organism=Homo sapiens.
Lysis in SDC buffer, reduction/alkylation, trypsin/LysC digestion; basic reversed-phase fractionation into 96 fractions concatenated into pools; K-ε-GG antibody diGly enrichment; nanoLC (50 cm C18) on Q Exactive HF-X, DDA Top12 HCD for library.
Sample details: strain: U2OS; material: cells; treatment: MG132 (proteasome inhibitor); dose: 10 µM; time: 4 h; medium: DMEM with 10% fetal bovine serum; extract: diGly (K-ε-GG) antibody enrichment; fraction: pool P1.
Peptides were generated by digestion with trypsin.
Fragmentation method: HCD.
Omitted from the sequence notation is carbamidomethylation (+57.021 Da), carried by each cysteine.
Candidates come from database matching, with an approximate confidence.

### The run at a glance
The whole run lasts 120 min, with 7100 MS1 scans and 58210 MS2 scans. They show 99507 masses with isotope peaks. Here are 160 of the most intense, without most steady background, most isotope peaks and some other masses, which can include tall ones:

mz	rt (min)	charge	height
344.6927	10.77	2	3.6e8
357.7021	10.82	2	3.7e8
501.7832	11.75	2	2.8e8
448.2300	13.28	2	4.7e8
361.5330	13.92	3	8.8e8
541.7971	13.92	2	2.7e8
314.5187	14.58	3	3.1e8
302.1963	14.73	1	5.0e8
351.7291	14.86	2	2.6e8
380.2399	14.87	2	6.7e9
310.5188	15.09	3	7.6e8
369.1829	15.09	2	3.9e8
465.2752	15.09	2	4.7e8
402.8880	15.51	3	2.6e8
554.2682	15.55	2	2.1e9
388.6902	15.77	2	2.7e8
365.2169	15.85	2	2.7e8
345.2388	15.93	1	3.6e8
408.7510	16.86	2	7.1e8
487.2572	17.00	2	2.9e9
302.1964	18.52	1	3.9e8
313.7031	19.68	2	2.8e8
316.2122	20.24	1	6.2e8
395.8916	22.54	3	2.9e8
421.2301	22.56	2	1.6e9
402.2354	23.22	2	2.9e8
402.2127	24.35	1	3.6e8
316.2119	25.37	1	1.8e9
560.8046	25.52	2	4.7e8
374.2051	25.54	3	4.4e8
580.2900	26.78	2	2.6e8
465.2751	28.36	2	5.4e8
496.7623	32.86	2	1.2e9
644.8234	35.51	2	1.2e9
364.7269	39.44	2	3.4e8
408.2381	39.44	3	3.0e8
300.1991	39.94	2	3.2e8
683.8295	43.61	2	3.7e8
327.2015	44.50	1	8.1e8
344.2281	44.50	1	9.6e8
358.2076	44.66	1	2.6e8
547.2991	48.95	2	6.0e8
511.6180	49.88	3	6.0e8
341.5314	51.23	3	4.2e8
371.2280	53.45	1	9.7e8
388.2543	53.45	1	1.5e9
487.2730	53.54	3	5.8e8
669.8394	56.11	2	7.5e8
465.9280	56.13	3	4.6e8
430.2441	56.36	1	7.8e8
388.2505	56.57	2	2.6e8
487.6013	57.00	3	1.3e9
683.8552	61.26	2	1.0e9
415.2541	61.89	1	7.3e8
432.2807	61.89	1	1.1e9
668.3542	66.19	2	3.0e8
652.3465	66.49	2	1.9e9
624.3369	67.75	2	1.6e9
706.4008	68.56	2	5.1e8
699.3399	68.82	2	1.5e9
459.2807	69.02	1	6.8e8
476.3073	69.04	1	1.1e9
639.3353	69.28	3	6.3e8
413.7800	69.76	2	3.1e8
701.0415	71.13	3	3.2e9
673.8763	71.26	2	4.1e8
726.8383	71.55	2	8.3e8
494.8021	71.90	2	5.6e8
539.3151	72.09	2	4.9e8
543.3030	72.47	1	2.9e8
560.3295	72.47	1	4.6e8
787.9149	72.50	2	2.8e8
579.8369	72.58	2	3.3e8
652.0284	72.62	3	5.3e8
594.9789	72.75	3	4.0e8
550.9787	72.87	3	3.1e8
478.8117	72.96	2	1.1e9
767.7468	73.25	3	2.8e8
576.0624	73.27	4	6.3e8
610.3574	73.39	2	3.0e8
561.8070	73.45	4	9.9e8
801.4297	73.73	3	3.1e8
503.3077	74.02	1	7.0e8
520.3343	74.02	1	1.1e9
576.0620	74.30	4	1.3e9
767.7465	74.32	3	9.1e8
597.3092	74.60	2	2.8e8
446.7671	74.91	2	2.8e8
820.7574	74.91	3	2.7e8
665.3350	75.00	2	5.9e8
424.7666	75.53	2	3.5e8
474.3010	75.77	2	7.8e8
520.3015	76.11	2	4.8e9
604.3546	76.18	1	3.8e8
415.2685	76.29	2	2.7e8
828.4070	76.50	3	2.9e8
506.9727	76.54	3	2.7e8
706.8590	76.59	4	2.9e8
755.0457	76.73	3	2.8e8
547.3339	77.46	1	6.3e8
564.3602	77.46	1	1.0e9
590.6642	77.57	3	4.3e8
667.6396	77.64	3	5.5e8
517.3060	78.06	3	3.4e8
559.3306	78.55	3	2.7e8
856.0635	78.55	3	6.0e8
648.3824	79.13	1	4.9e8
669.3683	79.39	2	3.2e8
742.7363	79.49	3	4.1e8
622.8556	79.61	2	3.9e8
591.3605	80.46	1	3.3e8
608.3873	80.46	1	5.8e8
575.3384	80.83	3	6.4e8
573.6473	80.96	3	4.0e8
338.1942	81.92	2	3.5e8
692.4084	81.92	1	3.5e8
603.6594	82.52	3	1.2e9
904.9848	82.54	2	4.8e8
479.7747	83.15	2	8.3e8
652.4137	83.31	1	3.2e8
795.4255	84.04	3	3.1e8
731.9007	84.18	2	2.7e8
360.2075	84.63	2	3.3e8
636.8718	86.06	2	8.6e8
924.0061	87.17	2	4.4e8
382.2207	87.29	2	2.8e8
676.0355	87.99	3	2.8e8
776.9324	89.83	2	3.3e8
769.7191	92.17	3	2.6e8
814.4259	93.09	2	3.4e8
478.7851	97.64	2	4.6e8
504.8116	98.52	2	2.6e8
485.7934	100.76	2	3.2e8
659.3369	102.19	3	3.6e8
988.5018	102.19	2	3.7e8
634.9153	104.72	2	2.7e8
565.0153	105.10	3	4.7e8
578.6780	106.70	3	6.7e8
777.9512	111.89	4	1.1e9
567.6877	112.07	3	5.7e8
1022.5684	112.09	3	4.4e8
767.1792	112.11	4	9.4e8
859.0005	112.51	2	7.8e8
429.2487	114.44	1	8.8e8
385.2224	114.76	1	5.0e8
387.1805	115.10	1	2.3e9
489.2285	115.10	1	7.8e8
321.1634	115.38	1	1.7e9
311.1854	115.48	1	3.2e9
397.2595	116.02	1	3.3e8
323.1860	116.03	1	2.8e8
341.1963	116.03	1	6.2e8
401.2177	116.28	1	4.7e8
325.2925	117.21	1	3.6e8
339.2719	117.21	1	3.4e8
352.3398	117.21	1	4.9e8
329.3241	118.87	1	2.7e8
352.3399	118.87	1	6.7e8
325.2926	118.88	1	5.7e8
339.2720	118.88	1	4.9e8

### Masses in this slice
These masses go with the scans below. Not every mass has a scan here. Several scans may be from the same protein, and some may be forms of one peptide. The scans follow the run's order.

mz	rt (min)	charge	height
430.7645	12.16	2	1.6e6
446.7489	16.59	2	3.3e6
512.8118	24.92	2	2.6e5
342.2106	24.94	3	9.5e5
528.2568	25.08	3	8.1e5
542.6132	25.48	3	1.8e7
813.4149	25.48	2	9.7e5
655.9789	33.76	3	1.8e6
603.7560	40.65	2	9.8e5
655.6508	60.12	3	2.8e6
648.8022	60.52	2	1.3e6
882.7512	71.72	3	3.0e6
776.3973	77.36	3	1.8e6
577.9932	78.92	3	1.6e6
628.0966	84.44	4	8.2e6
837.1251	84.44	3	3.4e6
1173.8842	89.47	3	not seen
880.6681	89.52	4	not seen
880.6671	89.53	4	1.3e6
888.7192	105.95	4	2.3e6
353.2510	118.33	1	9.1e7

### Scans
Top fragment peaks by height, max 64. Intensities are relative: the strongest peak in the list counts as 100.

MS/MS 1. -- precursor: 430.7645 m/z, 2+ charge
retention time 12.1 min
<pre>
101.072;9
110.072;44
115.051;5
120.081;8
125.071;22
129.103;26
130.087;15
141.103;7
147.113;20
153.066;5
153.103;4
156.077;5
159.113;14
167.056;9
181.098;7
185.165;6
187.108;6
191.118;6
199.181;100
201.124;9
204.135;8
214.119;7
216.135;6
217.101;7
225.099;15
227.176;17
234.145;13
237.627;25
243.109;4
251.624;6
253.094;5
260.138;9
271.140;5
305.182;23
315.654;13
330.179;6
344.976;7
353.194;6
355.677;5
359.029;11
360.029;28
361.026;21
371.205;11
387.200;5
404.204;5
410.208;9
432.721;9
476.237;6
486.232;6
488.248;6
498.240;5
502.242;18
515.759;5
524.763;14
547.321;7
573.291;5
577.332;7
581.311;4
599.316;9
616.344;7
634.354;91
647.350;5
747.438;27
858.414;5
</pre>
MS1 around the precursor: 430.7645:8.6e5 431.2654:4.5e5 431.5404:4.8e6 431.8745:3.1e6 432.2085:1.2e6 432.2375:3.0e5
Candidate: IISK[GG]GTK [highly likely]
Assigned peaks:
129.103: y1-H2O
130.087: y1-NH3
147.113: y1
199.181: a2
227.176: b2
305.182: y3
387.200: int SK[GG]G
488.248: int SK[GG]GT
547.321: y4
616.344: y5-H2O
634.354: y5
747.438: y6

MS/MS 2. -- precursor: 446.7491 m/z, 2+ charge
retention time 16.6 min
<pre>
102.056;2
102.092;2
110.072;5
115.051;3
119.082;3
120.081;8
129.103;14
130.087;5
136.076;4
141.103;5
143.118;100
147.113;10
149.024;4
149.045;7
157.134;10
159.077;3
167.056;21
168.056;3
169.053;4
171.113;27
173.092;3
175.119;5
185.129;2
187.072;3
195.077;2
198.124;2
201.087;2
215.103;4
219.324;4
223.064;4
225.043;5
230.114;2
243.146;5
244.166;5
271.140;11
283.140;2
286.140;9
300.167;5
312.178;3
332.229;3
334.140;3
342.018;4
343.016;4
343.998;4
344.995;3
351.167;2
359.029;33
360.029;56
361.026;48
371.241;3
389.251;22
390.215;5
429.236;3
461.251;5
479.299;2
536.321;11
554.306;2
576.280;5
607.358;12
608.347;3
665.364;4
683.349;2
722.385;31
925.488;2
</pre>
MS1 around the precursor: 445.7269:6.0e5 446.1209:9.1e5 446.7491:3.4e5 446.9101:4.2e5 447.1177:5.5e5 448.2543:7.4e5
Candidate: AVDAFK[GG]K [almost certain]
Assigned peaks:
120.081: F immonium
129.103: y1-H2O
130.087: y1-NH3
143.118: a2
147.113: y1
171.113: b2
286.140: b3
334.140: int DAF
371.241: y2-H2O
389.251: y2
461.251: int AFK[GG]
536.321: y3
576.280: int DAFK[GG]
607.358: y4
722.385: y5

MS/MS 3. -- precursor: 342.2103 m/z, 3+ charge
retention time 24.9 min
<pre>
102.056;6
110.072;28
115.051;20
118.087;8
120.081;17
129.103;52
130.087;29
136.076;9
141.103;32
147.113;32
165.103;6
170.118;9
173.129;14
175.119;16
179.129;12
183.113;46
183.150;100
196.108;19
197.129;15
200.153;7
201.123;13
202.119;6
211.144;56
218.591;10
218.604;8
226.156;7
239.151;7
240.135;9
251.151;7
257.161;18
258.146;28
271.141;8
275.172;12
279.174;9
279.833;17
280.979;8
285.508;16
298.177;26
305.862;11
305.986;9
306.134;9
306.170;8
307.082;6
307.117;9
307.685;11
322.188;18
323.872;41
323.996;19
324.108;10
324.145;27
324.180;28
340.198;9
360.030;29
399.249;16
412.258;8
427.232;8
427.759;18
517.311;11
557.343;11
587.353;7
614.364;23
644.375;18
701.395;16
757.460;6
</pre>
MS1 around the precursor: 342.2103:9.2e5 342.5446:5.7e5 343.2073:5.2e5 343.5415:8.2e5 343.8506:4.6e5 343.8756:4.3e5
Candidate: LPLSPK[GG]QK [almost certain]
Assigned peaks:
129.103: y1-H2O
130.087: y1-NH3
147.113: y1
183.150: a2
211.144: b2
257.161: y2-H2O
258.146: y2-NH3
275.172: y2
298.177: int PLS
307.685: y4 2+
427.232: int SPK[GG]
517.311: y3
614.364: y4
701.395: y5

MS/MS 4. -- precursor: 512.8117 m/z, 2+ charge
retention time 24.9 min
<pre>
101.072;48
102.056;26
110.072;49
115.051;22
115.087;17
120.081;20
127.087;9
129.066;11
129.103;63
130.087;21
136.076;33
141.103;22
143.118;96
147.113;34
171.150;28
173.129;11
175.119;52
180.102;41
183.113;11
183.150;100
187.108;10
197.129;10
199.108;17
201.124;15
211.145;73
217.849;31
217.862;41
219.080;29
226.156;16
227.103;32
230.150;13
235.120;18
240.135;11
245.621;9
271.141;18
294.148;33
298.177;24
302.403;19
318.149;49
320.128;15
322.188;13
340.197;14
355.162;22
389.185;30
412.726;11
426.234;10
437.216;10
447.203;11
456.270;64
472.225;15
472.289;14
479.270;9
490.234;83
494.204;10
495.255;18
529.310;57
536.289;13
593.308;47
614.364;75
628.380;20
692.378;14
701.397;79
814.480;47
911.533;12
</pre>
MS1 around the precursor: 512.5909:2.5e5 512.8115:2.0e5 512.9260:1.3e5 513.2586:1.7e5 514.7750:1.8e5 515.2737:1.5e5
Same neutral mass as scan 3, at another charge and at about the same time. Shared peaks include scan 3's b2, y1, y4 and y5.
Candidate: LPLSPK[GG]QK [almost certain]
Assigned peaks:
101.072: Q immonium
129.103: y1-H2O
130.087: y1-NH3
147.113: y1
183.150: a2
211.145: b2
298.177: int PLS
456.270: y7 2+
614.364: y4
701.397: y5
814.480: y6
911.533: y7

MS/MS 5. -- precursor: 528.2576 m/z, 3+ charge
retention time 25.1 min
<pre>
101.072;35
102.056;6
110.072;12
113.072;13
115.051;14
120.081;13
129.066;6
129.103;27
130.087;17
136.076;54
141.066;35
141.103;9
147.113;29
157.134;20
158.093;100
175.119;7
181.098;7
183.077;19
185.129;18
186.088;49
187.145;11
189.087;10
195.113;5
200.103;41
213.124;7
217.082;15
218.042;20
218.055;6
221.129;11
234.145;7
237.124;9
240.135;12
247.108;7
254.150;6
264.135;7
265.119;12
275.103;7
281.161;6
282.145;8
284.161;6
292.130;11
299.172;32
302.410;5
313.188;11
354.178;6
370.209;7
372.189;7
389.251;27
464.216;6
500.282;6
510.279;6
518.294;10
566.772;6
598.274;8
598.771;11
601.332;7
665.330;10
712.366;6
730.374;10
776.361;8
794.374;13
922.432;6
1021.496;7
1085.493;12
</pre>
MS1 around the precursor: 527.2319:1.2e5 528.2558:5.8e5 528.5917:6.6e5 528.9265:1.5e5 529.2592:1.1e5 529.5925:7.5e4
Candidate: NALAQYQEM[Oxidation]EK[GG]K [almost certain]
Assigned peaks:
101.072: Q immonium
102.056: E immonium
129.103: y1-H2O
130.087: y1-NH3
136.076: Y immonium
147.113: y1
157.134: int AL-CO
158.093: a2
185.129: int AL
186.088: b2
200.103: int AQ
264.135: int QY-CO
281.161: b3-H2O
282.145: b3-NH3
292.130: int QY
299.172: b3
313.188: int LAQ
354.178: int EK[GG]-H2O
370.209: b4
372.189: int EK[GG]
389.251: y2
500.282: y3-H2O
518.294: y3
598.274: y8-H2O 2+
598.771: y8-NH3 2+
601.332: y4-CH4SO
665.330: y4
730.374: y5-CH4SO
776.361: y5-H2O
794.374: y5
922.432: y6
1021.496: y7-CH4SO
1085.493: y7

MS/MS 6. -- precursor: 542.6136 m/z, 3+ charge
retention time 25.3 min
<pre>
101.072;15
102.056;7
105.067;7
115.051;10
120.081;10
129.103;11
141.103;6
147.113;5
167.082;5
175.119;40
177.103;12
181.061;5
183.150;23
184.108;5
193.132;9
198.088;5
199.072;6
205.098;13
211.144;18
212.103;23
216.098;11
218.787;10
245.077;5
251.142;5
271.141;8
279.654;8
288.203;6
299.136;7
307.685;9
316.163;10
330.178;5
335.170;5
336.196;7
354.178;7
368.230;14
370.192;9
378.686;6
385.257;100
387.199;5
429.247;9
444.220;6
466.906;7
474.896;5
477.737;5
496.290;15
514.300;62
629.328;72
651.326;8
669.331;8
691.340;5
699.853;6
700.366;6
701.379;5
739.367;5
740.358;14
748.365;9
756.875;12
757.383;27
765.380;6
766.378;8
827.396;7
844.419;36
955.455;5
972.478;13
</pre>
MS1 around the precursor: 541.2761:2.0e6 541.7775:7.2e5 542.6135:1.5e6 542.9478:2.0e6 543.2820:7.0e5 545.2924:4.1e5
Candidate: LPNSK[GG]QSQDEPLR [almost certain]
Assigned peaks:
101.072: Q immonium
102.056: E immonium
175.119: y1
183.150: a2
184.108: int PN-CO
193.132: y3 2+
198.088: int QS-H2O
211.144: b2
212.103: int PN
216.098: int QS
245.077: int DE
288.203: y2
299.136: int PNS
330.178: int SK[GG]
368.230: y3-NH3
370.192: y6-H2O 2+
385.257: y3
444.220: int NSK[GG]
477.737: y8-H2O 2+
496.290: y4-H2O
514.300: y4
629.328: y5
651.326: y10 2+
669.331: int PNSK[GG]Q
739.367: y6-H2O
740.358: y6-NH3
748.365: y12-NH3 2+
756.875: y12 2+
757.383: y6
827.396: y7-NH3
844.419: y7
955.455: y8-NH3
972.478: y8

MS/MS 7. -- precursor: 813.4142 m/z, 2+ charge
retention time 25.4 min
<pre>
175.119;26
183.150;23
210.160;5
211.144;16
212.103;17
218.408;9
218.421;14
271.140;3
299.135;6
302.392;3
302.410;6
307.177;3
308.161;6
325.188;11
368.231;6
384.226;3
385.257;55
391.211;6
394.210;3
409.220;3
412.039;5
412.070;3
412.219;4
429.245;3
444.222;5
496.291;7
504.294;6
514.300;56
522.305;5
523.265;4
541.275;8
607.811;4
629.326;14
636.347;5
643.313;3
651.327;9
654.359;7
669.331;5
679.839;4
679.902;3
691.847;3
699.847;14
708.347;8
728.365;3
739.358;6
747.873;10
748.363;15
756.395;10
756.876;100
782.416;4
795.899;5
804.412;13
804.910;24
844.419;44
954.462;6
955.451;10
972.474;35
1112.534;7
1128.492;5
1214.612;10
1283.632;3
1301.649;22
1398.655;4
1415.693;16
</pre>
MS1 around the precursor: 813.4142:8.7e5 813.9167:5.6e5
Same neutral mass as scan 6, in a different charge state and at about the same time. The peaks in common include that scan's y1, y3, y4, y5, y7, y8, y10 2+ and y12 2+.
Candidate: LPNSK[GG]QSQDEPLR [almost certain]
Assigned peaks:
175.119: y1
183.150: a2
211.144: b2
212.103: int PN
299.135: int PNS
307.177: b3-H2O
308.161: b3-NH3
325.188: b3
368.231: y3-NH3
384.226: a4
385.257: y3
394.210: b4-H2O
412.219: b4
444.222: int NSK[GG]
496.291: y4-H2O
514.300: y4
541.275: int PNSK[GG]
607.811: y9 2+
629.326: y5
636.347: b5-H2O
651.327: y10 2+
654.359: b5
669.331: int PNSK[GG]Q
708.347: y11 2+
747.873: y12-H2O 2+
748.363: y12-NH3 2+
756.876: y12 2+
782.416: b6
804.412: parent-H2O 2+
804.910: parent-NH3 2+
844.419: y7
954.462: y8-H2O
955.451: y8-NH3
972.474: y8
1112.534: b9
1214.612: y9
1283.632: y10-H2O
1301.649: y10
1398.655: y11-NH3
1415.693: y11

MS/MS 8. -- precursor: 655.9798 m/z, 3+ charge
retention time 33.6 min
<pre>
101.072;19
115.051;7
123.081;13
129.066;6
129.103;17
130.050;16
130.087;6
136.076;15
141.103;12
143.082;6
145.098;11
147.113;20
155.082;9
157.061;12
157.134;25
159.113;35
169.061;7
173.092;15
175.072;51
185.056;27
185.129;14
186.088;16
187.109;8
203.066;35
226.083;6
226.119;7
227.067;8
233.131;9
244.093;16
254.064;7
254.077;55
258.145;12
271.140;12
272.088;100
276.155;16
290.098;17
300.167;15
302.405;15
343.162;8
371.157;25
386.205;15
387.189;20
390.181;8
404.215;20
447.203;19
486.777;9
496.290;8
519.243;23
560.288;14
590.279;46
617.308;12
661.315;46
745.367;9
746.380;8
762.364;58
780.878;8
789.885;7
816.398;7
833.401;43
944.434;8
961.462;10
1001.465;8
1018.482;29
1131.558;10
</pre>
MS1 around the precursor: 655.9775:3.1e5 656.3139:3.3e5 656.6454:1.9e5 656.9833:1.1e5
Candidate: DSSVGK[GG]M[Oxidation]IGQATAADQEK [almost certain]
Assigned peaks:
101.072: Q immonium
129.103: y1-H2O
130.087: y1-NH3
143.082: int AA
145.098: int AT-CO
147.113: y1
155.082: int AT-H2O
159.113: int SV-CO
173.092: int AT
175.072: a2
185.056: b2-H2O
186.088: int GQ
187.109: int SV
203.066: b2
244.093: int DQ
258.145: y2-H2O
272.088: b3-H2O
276.155: y2
290.098: b3
300.167: int GK[GG]
371.157: b4-H2O
386.205: y3-H2O
387.189: y3-NH3
390.181: int K[GG]M[Oxidation]
404.215: y3
447.203: int GK[GG]M[Oxidation]
519.243: y4
560.288: int GK[GG]M[Oxidation]I
590.279: y5
661.315: y6
762.364: y7
780.878: y14-NH3 2+
833.401: y8
944.434: y9-NH3
961.462: y9
1018.482: y10
1131.558: y11

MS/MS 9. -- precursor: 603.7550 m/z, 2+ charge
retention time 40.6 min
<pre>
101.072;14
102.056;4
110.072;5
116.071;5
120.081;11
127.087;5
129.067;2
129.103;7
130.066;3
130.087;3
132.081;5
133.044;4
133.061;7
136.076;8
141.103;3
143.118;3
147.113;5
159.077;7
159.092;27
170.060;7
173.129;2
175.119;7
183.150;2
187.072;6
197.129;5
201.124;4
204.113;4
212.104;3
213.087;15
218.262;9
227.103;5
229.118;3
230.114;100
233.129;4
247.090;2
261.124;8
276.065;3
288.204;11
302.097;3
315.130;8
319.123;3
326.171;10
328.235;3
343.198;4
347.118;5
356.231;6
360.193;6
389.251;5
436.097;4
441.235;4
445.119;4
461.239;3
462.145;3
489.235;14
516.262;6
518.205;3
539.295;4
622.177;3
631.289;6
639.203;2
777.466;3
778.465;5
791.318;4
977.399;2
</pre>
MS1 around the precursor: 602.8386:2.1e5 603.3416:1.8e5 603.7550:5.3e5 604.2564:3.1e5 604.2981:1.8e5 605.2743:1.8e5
Candidate: WCDCK[GG]LPN [almost certain]
Assigned peaks:
133.044: C(cam) immonium
133.061: y1
159.092: W immonium
212.104: y2-H2O
213.087: y2-NH3
230.114: y2
276.065: int CD
319.123: a2
326.171: y3-NH3
328.235: int K[GG]L-CO
343.198: y3
347.118: b2
356.231: int K[GG]L
436.097: int CDC
462.145: b3
516.262: int CK[GG]L
518.205: int DCK[GG]
622.177: b4
631.289: int DCK[GG]L
977.399: b6

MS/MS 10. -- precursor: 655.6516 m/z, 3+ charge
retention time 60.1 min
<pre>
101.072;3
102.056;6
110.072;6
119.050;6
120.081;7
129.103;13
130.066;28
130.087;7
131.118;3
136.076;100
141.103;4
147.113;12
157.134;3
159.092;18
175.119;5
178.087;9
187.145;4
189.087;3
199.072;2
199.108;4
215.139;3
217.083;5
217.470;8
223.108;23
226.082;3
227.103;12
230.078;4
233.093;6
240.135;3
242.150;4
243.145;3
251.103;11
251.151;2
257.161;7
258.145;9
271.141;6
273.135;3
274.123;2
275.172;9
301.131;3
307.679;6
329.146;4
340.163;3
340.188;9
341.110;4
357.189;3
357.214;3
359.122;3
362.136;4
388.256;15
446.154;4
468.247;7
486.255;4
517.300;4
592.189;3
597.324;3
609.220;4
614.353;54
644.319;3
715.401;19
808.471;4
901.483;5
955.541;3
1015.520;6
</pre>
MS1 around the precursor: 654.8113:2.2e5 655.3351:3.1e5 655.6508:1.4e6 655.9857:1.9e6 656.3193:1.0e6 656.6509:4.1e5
Candidate: YSENDVK[GG]NWTPELQK [almost certain]
Assigned peaks:
101.072: Q immonium
102.056: E immonium
129.103: y1-H2O
130.087: y1-NH3
136.076: Y immonium
147.113: y1
159.092: W immonium
189.087: int SE-CO
199.072: int SE-H2O
199.108: int TP
217.083: int SE
223.108: a2
227.103: int PE
230.078: int ND
233.093: b2-H2O
242.150: int LQ
251.103: b2
257.161: y2-H2O
258.145: y2-NH3
273.135: int NW-CO
275.172: y2
301.131: int NW
307.679: y5 2+
329.146: int NDV
340.188: int PEL
341.110: int END-H2O
357.189: int K[GG]N
359.122: int END
362.136: b3-H2O
388.256: y3
446.154: int SEND
468.247: int PELQ
517.300: y4
592.189: b5-NH3
597.324: y5-NH3
609.220: b5
614.353: y5
644.319: int K[GG]NWT
715.401: y6
901.483: y7
1015.520: y8

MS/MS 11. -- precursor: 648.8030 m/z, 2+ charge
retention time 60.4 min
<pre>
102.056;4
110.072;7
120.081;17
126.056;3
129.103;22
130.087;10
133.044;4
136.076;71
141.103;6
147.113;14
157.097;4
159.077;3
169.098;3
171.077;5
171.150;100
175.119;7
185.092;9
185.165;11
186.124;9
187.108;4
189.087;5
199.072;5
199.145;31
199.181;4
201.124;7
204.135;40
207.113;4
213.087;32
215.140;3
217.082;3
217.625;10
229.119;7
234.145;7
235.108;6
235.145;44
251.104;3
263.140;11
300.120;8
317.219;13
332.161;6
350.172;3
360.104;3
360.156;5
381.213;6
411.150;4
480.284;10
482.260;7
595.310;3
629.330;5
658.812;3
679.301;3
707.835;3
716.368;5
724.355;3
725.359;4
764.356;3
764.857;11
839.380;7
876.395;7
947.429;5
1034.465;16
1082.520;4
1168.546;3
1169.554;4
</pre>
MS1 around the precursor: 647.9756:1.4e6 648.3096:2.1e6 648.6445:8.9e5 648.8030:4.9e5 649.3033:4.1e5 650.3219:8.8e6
Candidate: VYSACSFTFSK [almost certain]
Assigned peaks:
120.081: F immonium
129.103: y1-H2O
130.087: y1-NH3
133.044: C(cam) immonium
136.076: Y immonium
147.113: y1
234.145: y2
235.145: a2
263.140: b2
332.161: b3-H2O
350.172: b3
381.213: y3
482.260: y4
629.330: y5
716.368: y6
876.395: y7
947.429: y8
1034.465: y9

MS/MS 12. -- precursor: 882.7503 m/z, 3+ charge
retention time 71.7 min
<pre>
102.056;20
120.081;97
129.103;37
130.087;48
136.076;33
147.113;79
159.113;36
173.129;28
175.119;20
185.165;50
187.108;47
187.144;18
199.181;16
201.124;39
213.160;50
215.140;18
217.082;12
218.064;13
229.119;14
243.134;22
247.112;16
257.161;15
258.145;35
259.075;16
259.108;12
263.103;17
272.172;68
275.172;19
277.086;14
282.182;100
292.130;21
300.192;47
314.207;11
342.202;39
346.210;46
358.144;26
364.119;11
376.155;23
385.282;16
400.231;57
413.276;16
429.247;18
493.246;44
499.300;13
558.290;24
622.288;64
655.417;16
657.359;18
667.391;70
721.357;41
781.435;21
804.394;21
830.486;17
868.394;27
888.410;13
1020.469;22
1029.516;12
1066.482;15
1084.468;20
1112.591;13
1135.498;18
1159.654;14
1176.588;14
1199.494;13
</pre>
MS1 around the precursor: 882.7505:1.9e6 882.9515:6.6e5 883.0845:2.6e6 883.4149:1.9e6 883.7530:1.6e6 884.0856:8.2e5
Candidate: VSLLK[GG]DNSSLEFDSEM[Oxidation]VEM[Oxidation]AQK [almost certain]
Assigned peaks:
102.056: E immonium
120.081: F immonium
129.103: y1-H2O
130.087: y1-NH3
147.113: y1
159.113: a2
173.129: int SL-CO
187.108: b2
201.124: int SL
215.140: int LE-CO
217.082: int SE
229.119: int VE
243.134: int LE
247.112: int M[Oxidation]V
257.161: y2-H2O
258.145: y2-NH3
259.075: int EM[Oxidation]-H2O
263.103: int FD
275.172: y2
277.086: int EM[Oxidation]
282.182: b3-H2O
300.192: b3
314.207: int SLL
346.210: y3
358.144: int EM[Oxidation]V-H2O
364.119: int SEM[Oxidation]
376.155: int EM[Oxidation]V
385.282: a4
413.276: b4
429.247: y4-CH4SO
493.246: y4
558.290: y5-CH4SO
622.288: y5
655.417: b5
657.359: y6-CH4SO
721.357: y6
804.394: y7-CH4SO
868.394: y7
1020.469: y9-CH4SO
1084.468: y9
1135.498: y10-CH4SO
1199.494: y10

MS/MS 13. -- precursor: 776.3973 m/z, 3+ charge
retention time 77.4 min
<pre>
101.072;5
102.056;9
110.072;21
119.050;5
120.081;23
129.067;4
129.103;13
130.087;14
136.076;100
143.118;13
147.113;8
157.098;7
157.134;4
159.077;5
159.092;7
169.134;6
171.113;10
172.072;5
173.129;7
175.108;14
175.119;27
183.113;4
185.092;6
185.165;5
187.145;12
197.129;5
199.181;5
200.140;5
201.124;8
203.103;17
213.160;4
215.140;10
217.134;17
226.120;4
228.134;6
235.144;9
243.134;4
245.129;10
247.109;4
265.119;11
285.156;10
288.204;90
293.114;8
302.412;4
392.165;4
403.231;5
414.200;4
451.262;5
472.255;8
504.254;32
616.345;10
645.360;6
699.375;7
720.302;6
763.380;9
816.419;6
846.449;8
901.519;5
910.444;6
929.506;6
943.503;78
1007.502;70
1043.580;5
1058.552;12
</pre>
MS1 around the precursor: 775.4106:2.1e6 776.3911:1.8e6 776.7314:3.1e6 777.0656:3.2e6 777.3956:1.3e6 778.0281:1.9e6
Candidate: TTSK[GG]INGIEYVPFM[Oxidation]NVDLR [almost certain]
Assigned peaks:
102.056: E immonium
120.081: F immonium
136.076: Y immonium
143.118: int GI-CO
169.134: int VP-CO
171.113: int GI
172.072: int NG
175.108: a2
175.119: y1
185.092: b2-H2O
197.129: int VP
200.140: int IN-CO
203.103: b2
215.140: int IE-CO
217.134: int PF-CO
228.134: int IN
243.134: int IE
245.129: int PF
265.119: int EY-CO
285.156: int ING
288.204: y2
293.114: int EY
392.165: int PFM[Oxidation]
403.231: y3
414.200: int NGIE
472.255: y8-CH4SO 2+
504.254: y8 2+
616.345: y5
645.360: b5
720.302: int PFM[Oxidation]NVD
763.380: y6
816.419: b7
846.449: y7-CH4SO
910.444: y7
929.506: b8
943.503: y8-CH4SO
1007.502: y8
1058.552: b9

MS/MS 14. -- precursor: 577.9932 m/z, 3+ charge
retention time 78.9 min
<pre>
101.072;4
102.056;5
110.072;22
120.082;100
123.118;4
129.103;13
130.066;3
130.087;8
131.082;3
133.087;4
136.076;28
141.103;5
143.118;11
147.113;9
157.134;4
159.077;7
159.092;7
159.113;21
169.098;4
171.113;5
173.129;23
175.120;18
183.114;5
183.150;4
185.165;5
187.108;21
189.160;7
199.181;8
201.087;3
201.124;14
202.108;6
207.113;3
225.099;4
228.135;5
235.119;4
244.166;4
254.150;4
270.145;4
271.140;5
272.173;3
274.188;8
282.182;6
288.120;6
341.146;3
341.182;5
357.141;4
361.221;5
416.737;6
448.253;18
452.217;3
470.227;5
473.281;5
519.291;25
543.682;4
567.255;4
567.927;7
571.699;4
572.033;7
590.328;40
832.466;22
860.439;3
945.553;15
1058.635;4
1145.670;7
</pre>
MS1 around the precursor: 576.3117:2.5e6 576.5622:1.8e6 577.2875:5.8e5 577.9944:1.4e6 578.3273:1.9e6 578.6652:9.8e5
Candidate: VSLSAESLLK[GG]AASSVR [almost certain]
Assigned peaks:
102.056: E immonium
159.113: a2
169.098: b2-H2O
175.120: y1
187.108: b2
274.188: y2
282.182: b3-H2O
288.120: int SAE
361.221: y3
416.737: y7 2+
448.253: y4
473.281: y8 2+
519.291: y5
590.328: y6
832.466: y7
945.553: y8
1058.635: y9
1145.670: y10

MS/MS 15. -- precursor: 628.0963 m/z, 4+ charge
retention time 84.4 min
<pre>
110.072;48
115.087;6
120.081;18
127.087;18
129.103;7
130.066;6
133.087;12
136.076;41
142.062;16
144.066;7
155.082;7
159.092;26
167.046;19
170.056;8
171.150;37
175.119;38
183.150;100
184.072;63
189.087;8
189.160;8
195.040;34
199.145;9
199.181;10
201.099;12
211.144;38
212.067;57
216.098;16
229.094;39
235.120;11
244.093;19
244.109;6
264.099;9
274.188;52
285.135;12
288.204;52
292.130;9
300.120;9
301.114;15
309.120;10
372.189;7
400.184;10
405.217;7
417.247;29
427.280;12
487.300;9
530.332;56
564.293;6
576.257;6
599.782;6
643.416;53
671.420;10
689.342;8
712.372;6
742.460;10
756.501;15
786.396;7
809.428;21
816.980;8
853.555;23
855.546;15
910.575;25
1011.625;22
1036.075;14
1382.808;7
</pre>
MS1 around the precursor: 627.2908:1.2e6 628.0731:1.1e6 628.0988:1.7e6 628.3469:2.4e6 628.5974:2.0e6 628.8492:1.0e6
Candidate: NNPIYQFHIEK[GG]TGPLLIELR [almost certain]
Assigned peaks:
110.072: H immonium
120.081: F immonium
127.087: int GP-CO
136.076: Y immonium
155.082: int GP
175.119: y1
183.150: int PI-CO
201.099: a2
211.144: int PI
212.067: b2-NH3
229.094: b2
285.135: int FH
288.204: y2
292.130: int YQ
309.120: b3-NH3
372.189: int EK[GG]
405.217: int IYQ
417.247: y3
427.280: y7 2+
530.332: y4
564.293: b9 2+
576.257: int YQFH
643.416: y5
756.501: y6
786.396: int PIYQFH
816.980: y13 2+
853.555: y7
910.575: y8
1011.625: y9
1036.075: y16 2+
1382.808: y11

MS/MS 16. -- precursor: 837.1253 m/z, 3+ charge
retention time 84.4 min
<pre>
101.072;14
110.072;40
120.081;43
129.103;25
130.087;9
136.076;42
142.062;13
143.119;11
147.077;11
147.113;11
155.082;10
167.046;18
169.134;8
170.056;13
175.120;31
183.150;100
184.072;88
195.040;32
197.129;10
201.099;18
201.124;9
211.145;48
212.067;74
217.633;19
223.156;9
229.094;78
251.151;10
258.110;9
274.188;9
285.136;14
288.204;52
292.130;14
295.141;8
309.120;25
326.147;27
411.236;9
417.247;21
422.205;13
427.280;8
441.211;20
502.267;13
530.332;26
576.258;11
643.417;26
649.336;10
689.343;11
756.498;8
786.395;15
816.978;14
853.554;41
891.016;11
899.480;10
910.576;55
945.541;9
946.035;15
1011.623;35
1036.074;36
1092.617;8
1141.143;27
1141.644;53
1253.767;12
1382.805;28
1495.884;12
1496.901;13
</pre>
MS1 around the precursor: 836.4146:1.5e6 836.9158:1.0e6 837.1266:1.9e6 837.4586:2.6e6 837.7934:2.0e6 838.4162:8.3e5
Same neutral mass as scan 15, at another charge and at about the same time. The peaks in common include scan 15's y6, y7, y7 2+, y8, y9, y11, y13 2+ and y16 2+.
Candidate: NNPIYQFHIEK[GG]TGPLLIELR [almost certain]
Assigned peaks:
101.072: Q immonium
110.072: H immonium
120.081: F immonium
136.076: Y immonium
155.082: int GP
175.120: y1
183.150: int PI-CO
201.099: a2
211.145: int PI
212.067: b2-NH3
223.156: int HI-CO
229.094: b2
251.151: int HI
285.136: int FH
288.204: y2
292.130: int YQ
309.120: b3-NH3
326.147: b3
417.247: y3
422.205: b4-NH3
427.280: y7 2+
502.267: int PIYQ
530.332: y4
576.258: int YQFH
643.417: y5
649.336: int PIYQF
756.498: y6
786.395: int PIYQFH
816.978: y13 2+
853.554: y7
910.576: y8
945.541: y15-H2O 2+
946.035: y15-NH3 2+
1011.623: y9
1036.074: y16 2+
1092.617: y17 2+
1141.143: y18 2+
1141.644: y18 2+ isotope
1253.767: y10
1382.805: y11
1495.884: y12

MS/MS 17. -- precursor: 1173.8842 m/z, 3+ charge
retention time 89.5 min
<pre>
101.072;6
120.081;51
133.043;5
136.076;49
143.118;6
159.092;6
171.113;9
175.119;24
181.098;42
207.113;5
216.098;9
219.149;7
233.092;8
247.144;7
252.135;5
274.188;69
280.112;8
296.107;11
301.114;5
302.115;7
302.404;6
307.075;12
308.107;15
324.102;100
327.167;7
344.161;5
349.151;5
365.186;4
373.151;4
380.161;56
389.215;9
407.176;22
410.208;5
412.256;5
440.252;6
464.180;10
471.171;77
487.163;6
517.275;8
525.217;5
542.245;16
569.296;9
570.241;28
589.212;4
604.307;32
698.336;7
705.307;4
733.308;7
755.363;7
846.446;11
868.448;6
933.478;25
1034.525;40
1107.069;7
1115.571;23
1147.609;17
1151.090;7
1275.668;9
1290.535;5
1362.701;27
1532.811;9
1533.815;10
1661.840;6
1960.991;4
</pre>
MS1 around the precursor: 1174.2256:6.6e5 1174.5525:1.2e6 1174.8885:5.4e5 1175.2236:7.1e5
Candidate: YCFVYGQDWAPTAGLEEGISQITSK[GG]SQDVR [almost certain]
Assigned peaks:
101.072: Q immonium
120.081: F immonium
133.043: C(cam) immonium
136.076: Y immonium
143.118: int GL-CO
159.092: W immonium
171.113: int GL
175.119: y1
216.098: int SQ
219.149: int FV-CO
247.144: int FV
274.188: y2
280.112: int CF-CO
296.107: a2
301.114: int GQD
302.115: int DW
308.107: int CF
324.102: b2
327.167: int PTAG
349.151: int YGQ
373.151: int DWA
389.215: y3
407.176: int CFV
410.208: int FVY
440.252: int PTAGL
464.180: int YGQD
471.171: b3
517.275: y4
542.245: a4
569.296: int PTAGLE
570.241: b4
604.307: y5
705.307: a5
733.308: b5
846.446: y6
933.478: y7
1034.525: y8
1115.571: y20 2+
1147.609: y9
1151.090: y21 2+
1275.668: y10
1290.535: b10
1362.701: y11
1532.811: y13
1533.815: y13 isotope
1661.840: y14
1960.991: y17

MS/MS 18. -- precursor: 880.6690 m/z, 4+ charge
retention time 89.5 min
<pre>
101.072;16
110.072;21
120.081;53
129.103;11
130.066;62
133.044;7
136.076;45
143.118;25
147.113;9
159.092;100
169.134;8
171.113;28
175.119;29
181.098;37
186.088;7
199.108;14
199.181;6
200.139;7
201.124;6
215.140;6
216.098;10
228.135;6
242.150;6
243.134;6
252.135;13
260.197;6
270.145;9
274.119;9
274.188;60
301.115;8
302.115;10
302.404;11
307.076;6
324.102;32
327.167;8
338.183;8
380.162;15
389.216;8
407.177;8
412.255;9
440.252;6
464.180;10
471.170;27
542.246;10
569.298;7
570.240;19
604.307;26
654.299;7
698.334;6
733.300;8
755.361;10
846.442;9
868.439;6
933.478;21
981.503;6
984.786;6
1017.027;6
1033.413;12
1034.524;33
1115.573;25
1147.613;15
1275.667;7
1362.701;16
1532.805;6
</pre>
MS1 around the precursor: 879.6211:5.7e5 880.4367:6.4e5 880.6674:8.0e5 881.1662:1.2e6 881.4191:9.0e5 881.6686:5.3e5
Same neutral mass as scan 17, at another charge and at about the same time. The peaks in common include scan 17's y6, y7, y8, y9, y10, y11, y13 and y20 2+.
Candidate: YCFVYGQDWAPTAGLEEGISQITSK[GG]SQDVR [almost certain]
Assigned peaks:
101.072: Q immonium
120.081: F immonium
133.044: C(cam) immonium
136.076: Y immonium
143.118: int GL-CO
159.092: W immonium
171.113: int GL
175.119: y1
181.098: int PT-H2O
186.088: int GQ
199.108: int PT
201.124: int IS
215.140: int IT
216.098: int SQ
242.150: int QI
243.134: int LE
252.135: int APT-H2O
270.145: int APT
274.119: int DW-CO
274.188: y2
301.115: int GQD
302.115: int DW
324.102: b2
327.167: int PTAG
389.216: y3
407.177: int CFV
440.252: int PTAGL
464.180: int YGQD
471.170: b3
542.246: a4
569.298: int PTAGLE
570.240: b4
604.307: y5
733.300: b5
846.442: y6
933.478: y7
1033.413: b8
1034.524: y8
1115.573: y20 2+
1147.613: y9
1275.667: y10
1362.701: y11
1532.805: y13

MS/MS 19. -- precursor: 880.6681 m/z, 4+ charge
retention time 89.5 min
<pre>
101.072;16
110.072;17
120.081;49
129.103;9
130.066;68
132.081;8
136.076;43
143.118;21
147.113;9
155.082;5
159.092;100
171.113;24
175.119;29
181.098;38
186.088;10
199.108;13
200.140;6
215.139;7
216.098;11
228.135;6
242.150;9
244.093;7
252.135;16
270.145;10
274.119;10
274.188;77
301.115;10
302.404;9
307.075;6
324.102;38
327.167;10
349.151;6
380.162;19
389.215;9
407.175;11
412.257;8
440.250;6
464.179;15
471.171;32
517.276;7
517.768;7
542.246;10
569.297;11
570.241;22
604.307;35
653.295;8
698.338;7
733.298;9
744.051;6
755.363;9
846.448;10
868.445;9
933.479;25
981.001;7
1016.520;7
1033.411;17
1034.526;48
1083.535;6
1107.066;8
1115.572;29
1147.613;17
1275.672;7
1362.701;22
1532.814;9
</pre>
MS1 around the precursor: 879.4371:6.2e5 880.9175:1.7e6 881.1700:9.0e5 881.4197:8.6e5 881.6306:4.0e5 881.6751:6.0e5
The same precursor as scan 18 and at about the same time. The peaks in common include that scan's y6, y7, y8, y9, y10, y11, y13 and y20 2+.
Candidate: YCFVYGQDWAPTAGLEEGISQITSK[GG]SQDVR [almost certain]
Assigned peaks:
101.072: Q immonium
120.081: F immonium
136.076: Y immonium
143.118: int GL-CO
159.092: W immonium
171.113: int GL
175.119: y1
181.098: int PT-H2O
186.088: int GQ
199.108: int PT
215.139: int IT
216.098: int SQ
242.150: int QI
244.093: int QD
252.135: int APT-H2O
270.145: int APT
274.188: y2
301.115: int GQD
324.102: b2
327.167: int PTAG
349.151: int YGQ
389.215: y3
407.175: int CFV
440.250: int PTAGL
464.179: int YGQD
471.171: b3
517.276: y4
517.768: y8 2+
542.246: a4
569.297: int PTAGLE
570.241: b4
604.307: y5
733.298: b5
744.051: y20 3+
846.448: y6
933.479: y7
981.001: y17 2+
1016.520: y18 2+
1033.411: b8
1034.526: y8
1107.066: y20-NH3 2+
1115.572: y20 2+
1147.613: y9
1275.672: y10
1362.701: y11
1532.814: y13

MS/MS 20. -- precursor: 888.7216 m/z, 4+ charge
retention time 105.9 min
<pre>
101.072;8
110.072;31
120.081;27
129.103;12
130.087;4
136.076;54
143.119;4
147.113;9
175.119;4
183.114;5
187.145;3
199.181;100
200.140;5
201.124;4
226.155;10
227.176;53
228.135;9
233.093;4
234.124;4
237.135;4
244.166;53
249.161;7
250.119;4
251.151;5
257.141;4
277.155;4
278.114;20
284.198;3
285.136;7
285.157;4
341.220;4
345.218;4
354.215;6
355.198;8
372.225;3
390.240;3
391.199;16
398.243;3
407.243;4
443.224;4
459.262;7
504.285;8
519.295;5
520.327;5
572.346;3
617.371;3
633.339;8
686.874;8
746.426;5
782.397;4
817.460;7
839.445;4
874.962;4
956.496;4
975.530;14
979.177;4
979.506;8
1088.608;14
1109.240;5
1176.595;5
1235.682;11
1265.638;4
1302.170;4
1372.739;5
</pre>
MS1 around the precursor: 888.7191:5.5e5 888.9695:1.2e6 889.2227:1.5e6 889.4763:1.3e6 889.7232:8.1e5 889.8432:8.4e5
Candidate: ILYNLGLVHLTM[Oxidation]QQYASAFHFLSAAINFQPK [almost certain]
Assigned peaks:
101.072: Q immonium
110.072: H immonium
120.081: F immonium
129.103: y1-H2O
130.087: y1-NH3
136.076: Y immonium
147.113: y1
183.114: int LS-H2O
199.181: a2
200.140: int NL-CO
201.124: int LS
226.155: y2-H2O
227.176: b2
228.135: int NL
237.135: int VH
244.166: y2
249.161: int LY-CO
250.119: int YN-CO
251.151: int HL
257.141: int FH-CO
277.155: int LY
278.114: int YN
284.198: int LGL
285.136: int FH
285.157: int NLG
354.215: y3-H2O
355.198: y3-NH3
372.225: y3
390.240: b3
391.199: int LYN
398.243: int NLGL
407.243: int GLVH
504.285: b4
519.295: y4
617.371: b5
633.339: y5
686.874: y12 2+
746.426: y6
817.460: y7
839.445: y15 2+
874.962: y16 2+
956.496: y17 2+
975.530: y9
979.177: y26 3+
979.506: y26 3+ isotope
1088.608: y10
1109.240: y29 3+
1235.682: y11
1372.739: y12

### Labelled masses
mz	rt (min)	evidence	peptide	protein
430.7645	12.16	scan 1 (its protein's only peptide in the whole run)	IISK[GG]GTK	ZC3H7B (rests on one peptide)
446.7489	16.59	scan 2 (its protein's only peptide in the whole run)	AVDAFK[GG]K	MFSD11 (rests on one peptide)
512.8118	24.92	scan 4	LPLSPK[GG]QK	CAPN7
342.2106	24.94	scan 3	LPLSPK[GG]QK	CAPN7
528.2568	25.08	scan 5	NALAQYQEM[Oxidation]EK[GG]K	BBS4
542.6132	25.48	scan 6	LPNSK[GG]QSQDEPLR	TARDBP
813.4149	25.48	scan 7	LPNSK[GG]QSQDEPLR	TARDBP
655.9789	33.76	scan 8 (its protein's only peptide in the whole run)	DSSVGK[GG]M[Oxidation]IGQATAADQEK	MLLT11 (rests on one peptide)
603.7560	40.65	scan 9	WCDCK[GG]LPN	TARDBP
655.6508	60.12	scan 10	YSENDVK[GG]NWTPELQK	CAPN7
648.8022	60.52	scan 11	VYSACSFTFSK	CAPN7
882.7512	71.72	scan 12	VSLLK[GG]DNSSLEFDSEM[Oxidation]VEM[Oxidation]AQK	BBS4
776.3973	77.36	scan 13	TTSK[GG]INGIEYVPFM[Oxidation]NVDLR	CAPN7
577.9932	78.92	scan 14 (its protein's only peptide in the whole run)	VSLSAESLLK[GG]AASSVR	ELF2 (rests on one peptide)
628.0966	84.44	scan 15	NNPIYQFHIEK[GG]TGPLLIELR	CAPN7
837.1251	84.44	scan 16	NNPIYQFHIEK[GG]TGPLLIELR	CAPN7
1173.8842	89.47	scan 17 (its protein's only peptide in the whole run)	YCFVYGQDWAPTAGLEEGISQITSK[GG]SQDVR	B9D1 (rests on one peptide)
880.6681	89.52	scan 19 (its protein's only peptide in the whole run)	YCFVYGQDWAPTAGLEEGISQITSK[GG]SQDVR	B9D1 (rests on one peptide)
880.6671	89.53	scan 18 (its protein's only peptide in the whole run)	YCFVYGQDWAPTAGLEEGISQITSK[GG]SQDVR	B9D1 (rests on one peptide)
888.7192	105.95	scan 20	ILYNLGLVHLTM[Oxidation]QQYASAFHFLSAAINFQPK	BBS4
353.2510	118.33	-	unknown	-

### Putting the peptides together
- Scans 3, 4, 10, 11, 13, 15 and 16: 5 peptides of Calpain-7 (CAPN7, Q9Y6W3). These scans cover residues 214-232, 248-255, 489-503, 671-681 and 713-732 of its 813 residues.
- Scans 5, 12 and 20: 3 peptides of BBSome complex member BBS4 (BBS4, Q96RK4). These scans cover residues 306-336 and 390-423 of its 519 residues.
- Scans 6, 7 and 9: 2 peptides of TAR DNA-binding protein 43 (TARDBP, Q13148). These scans cover residues 172-189 of its 414 residues.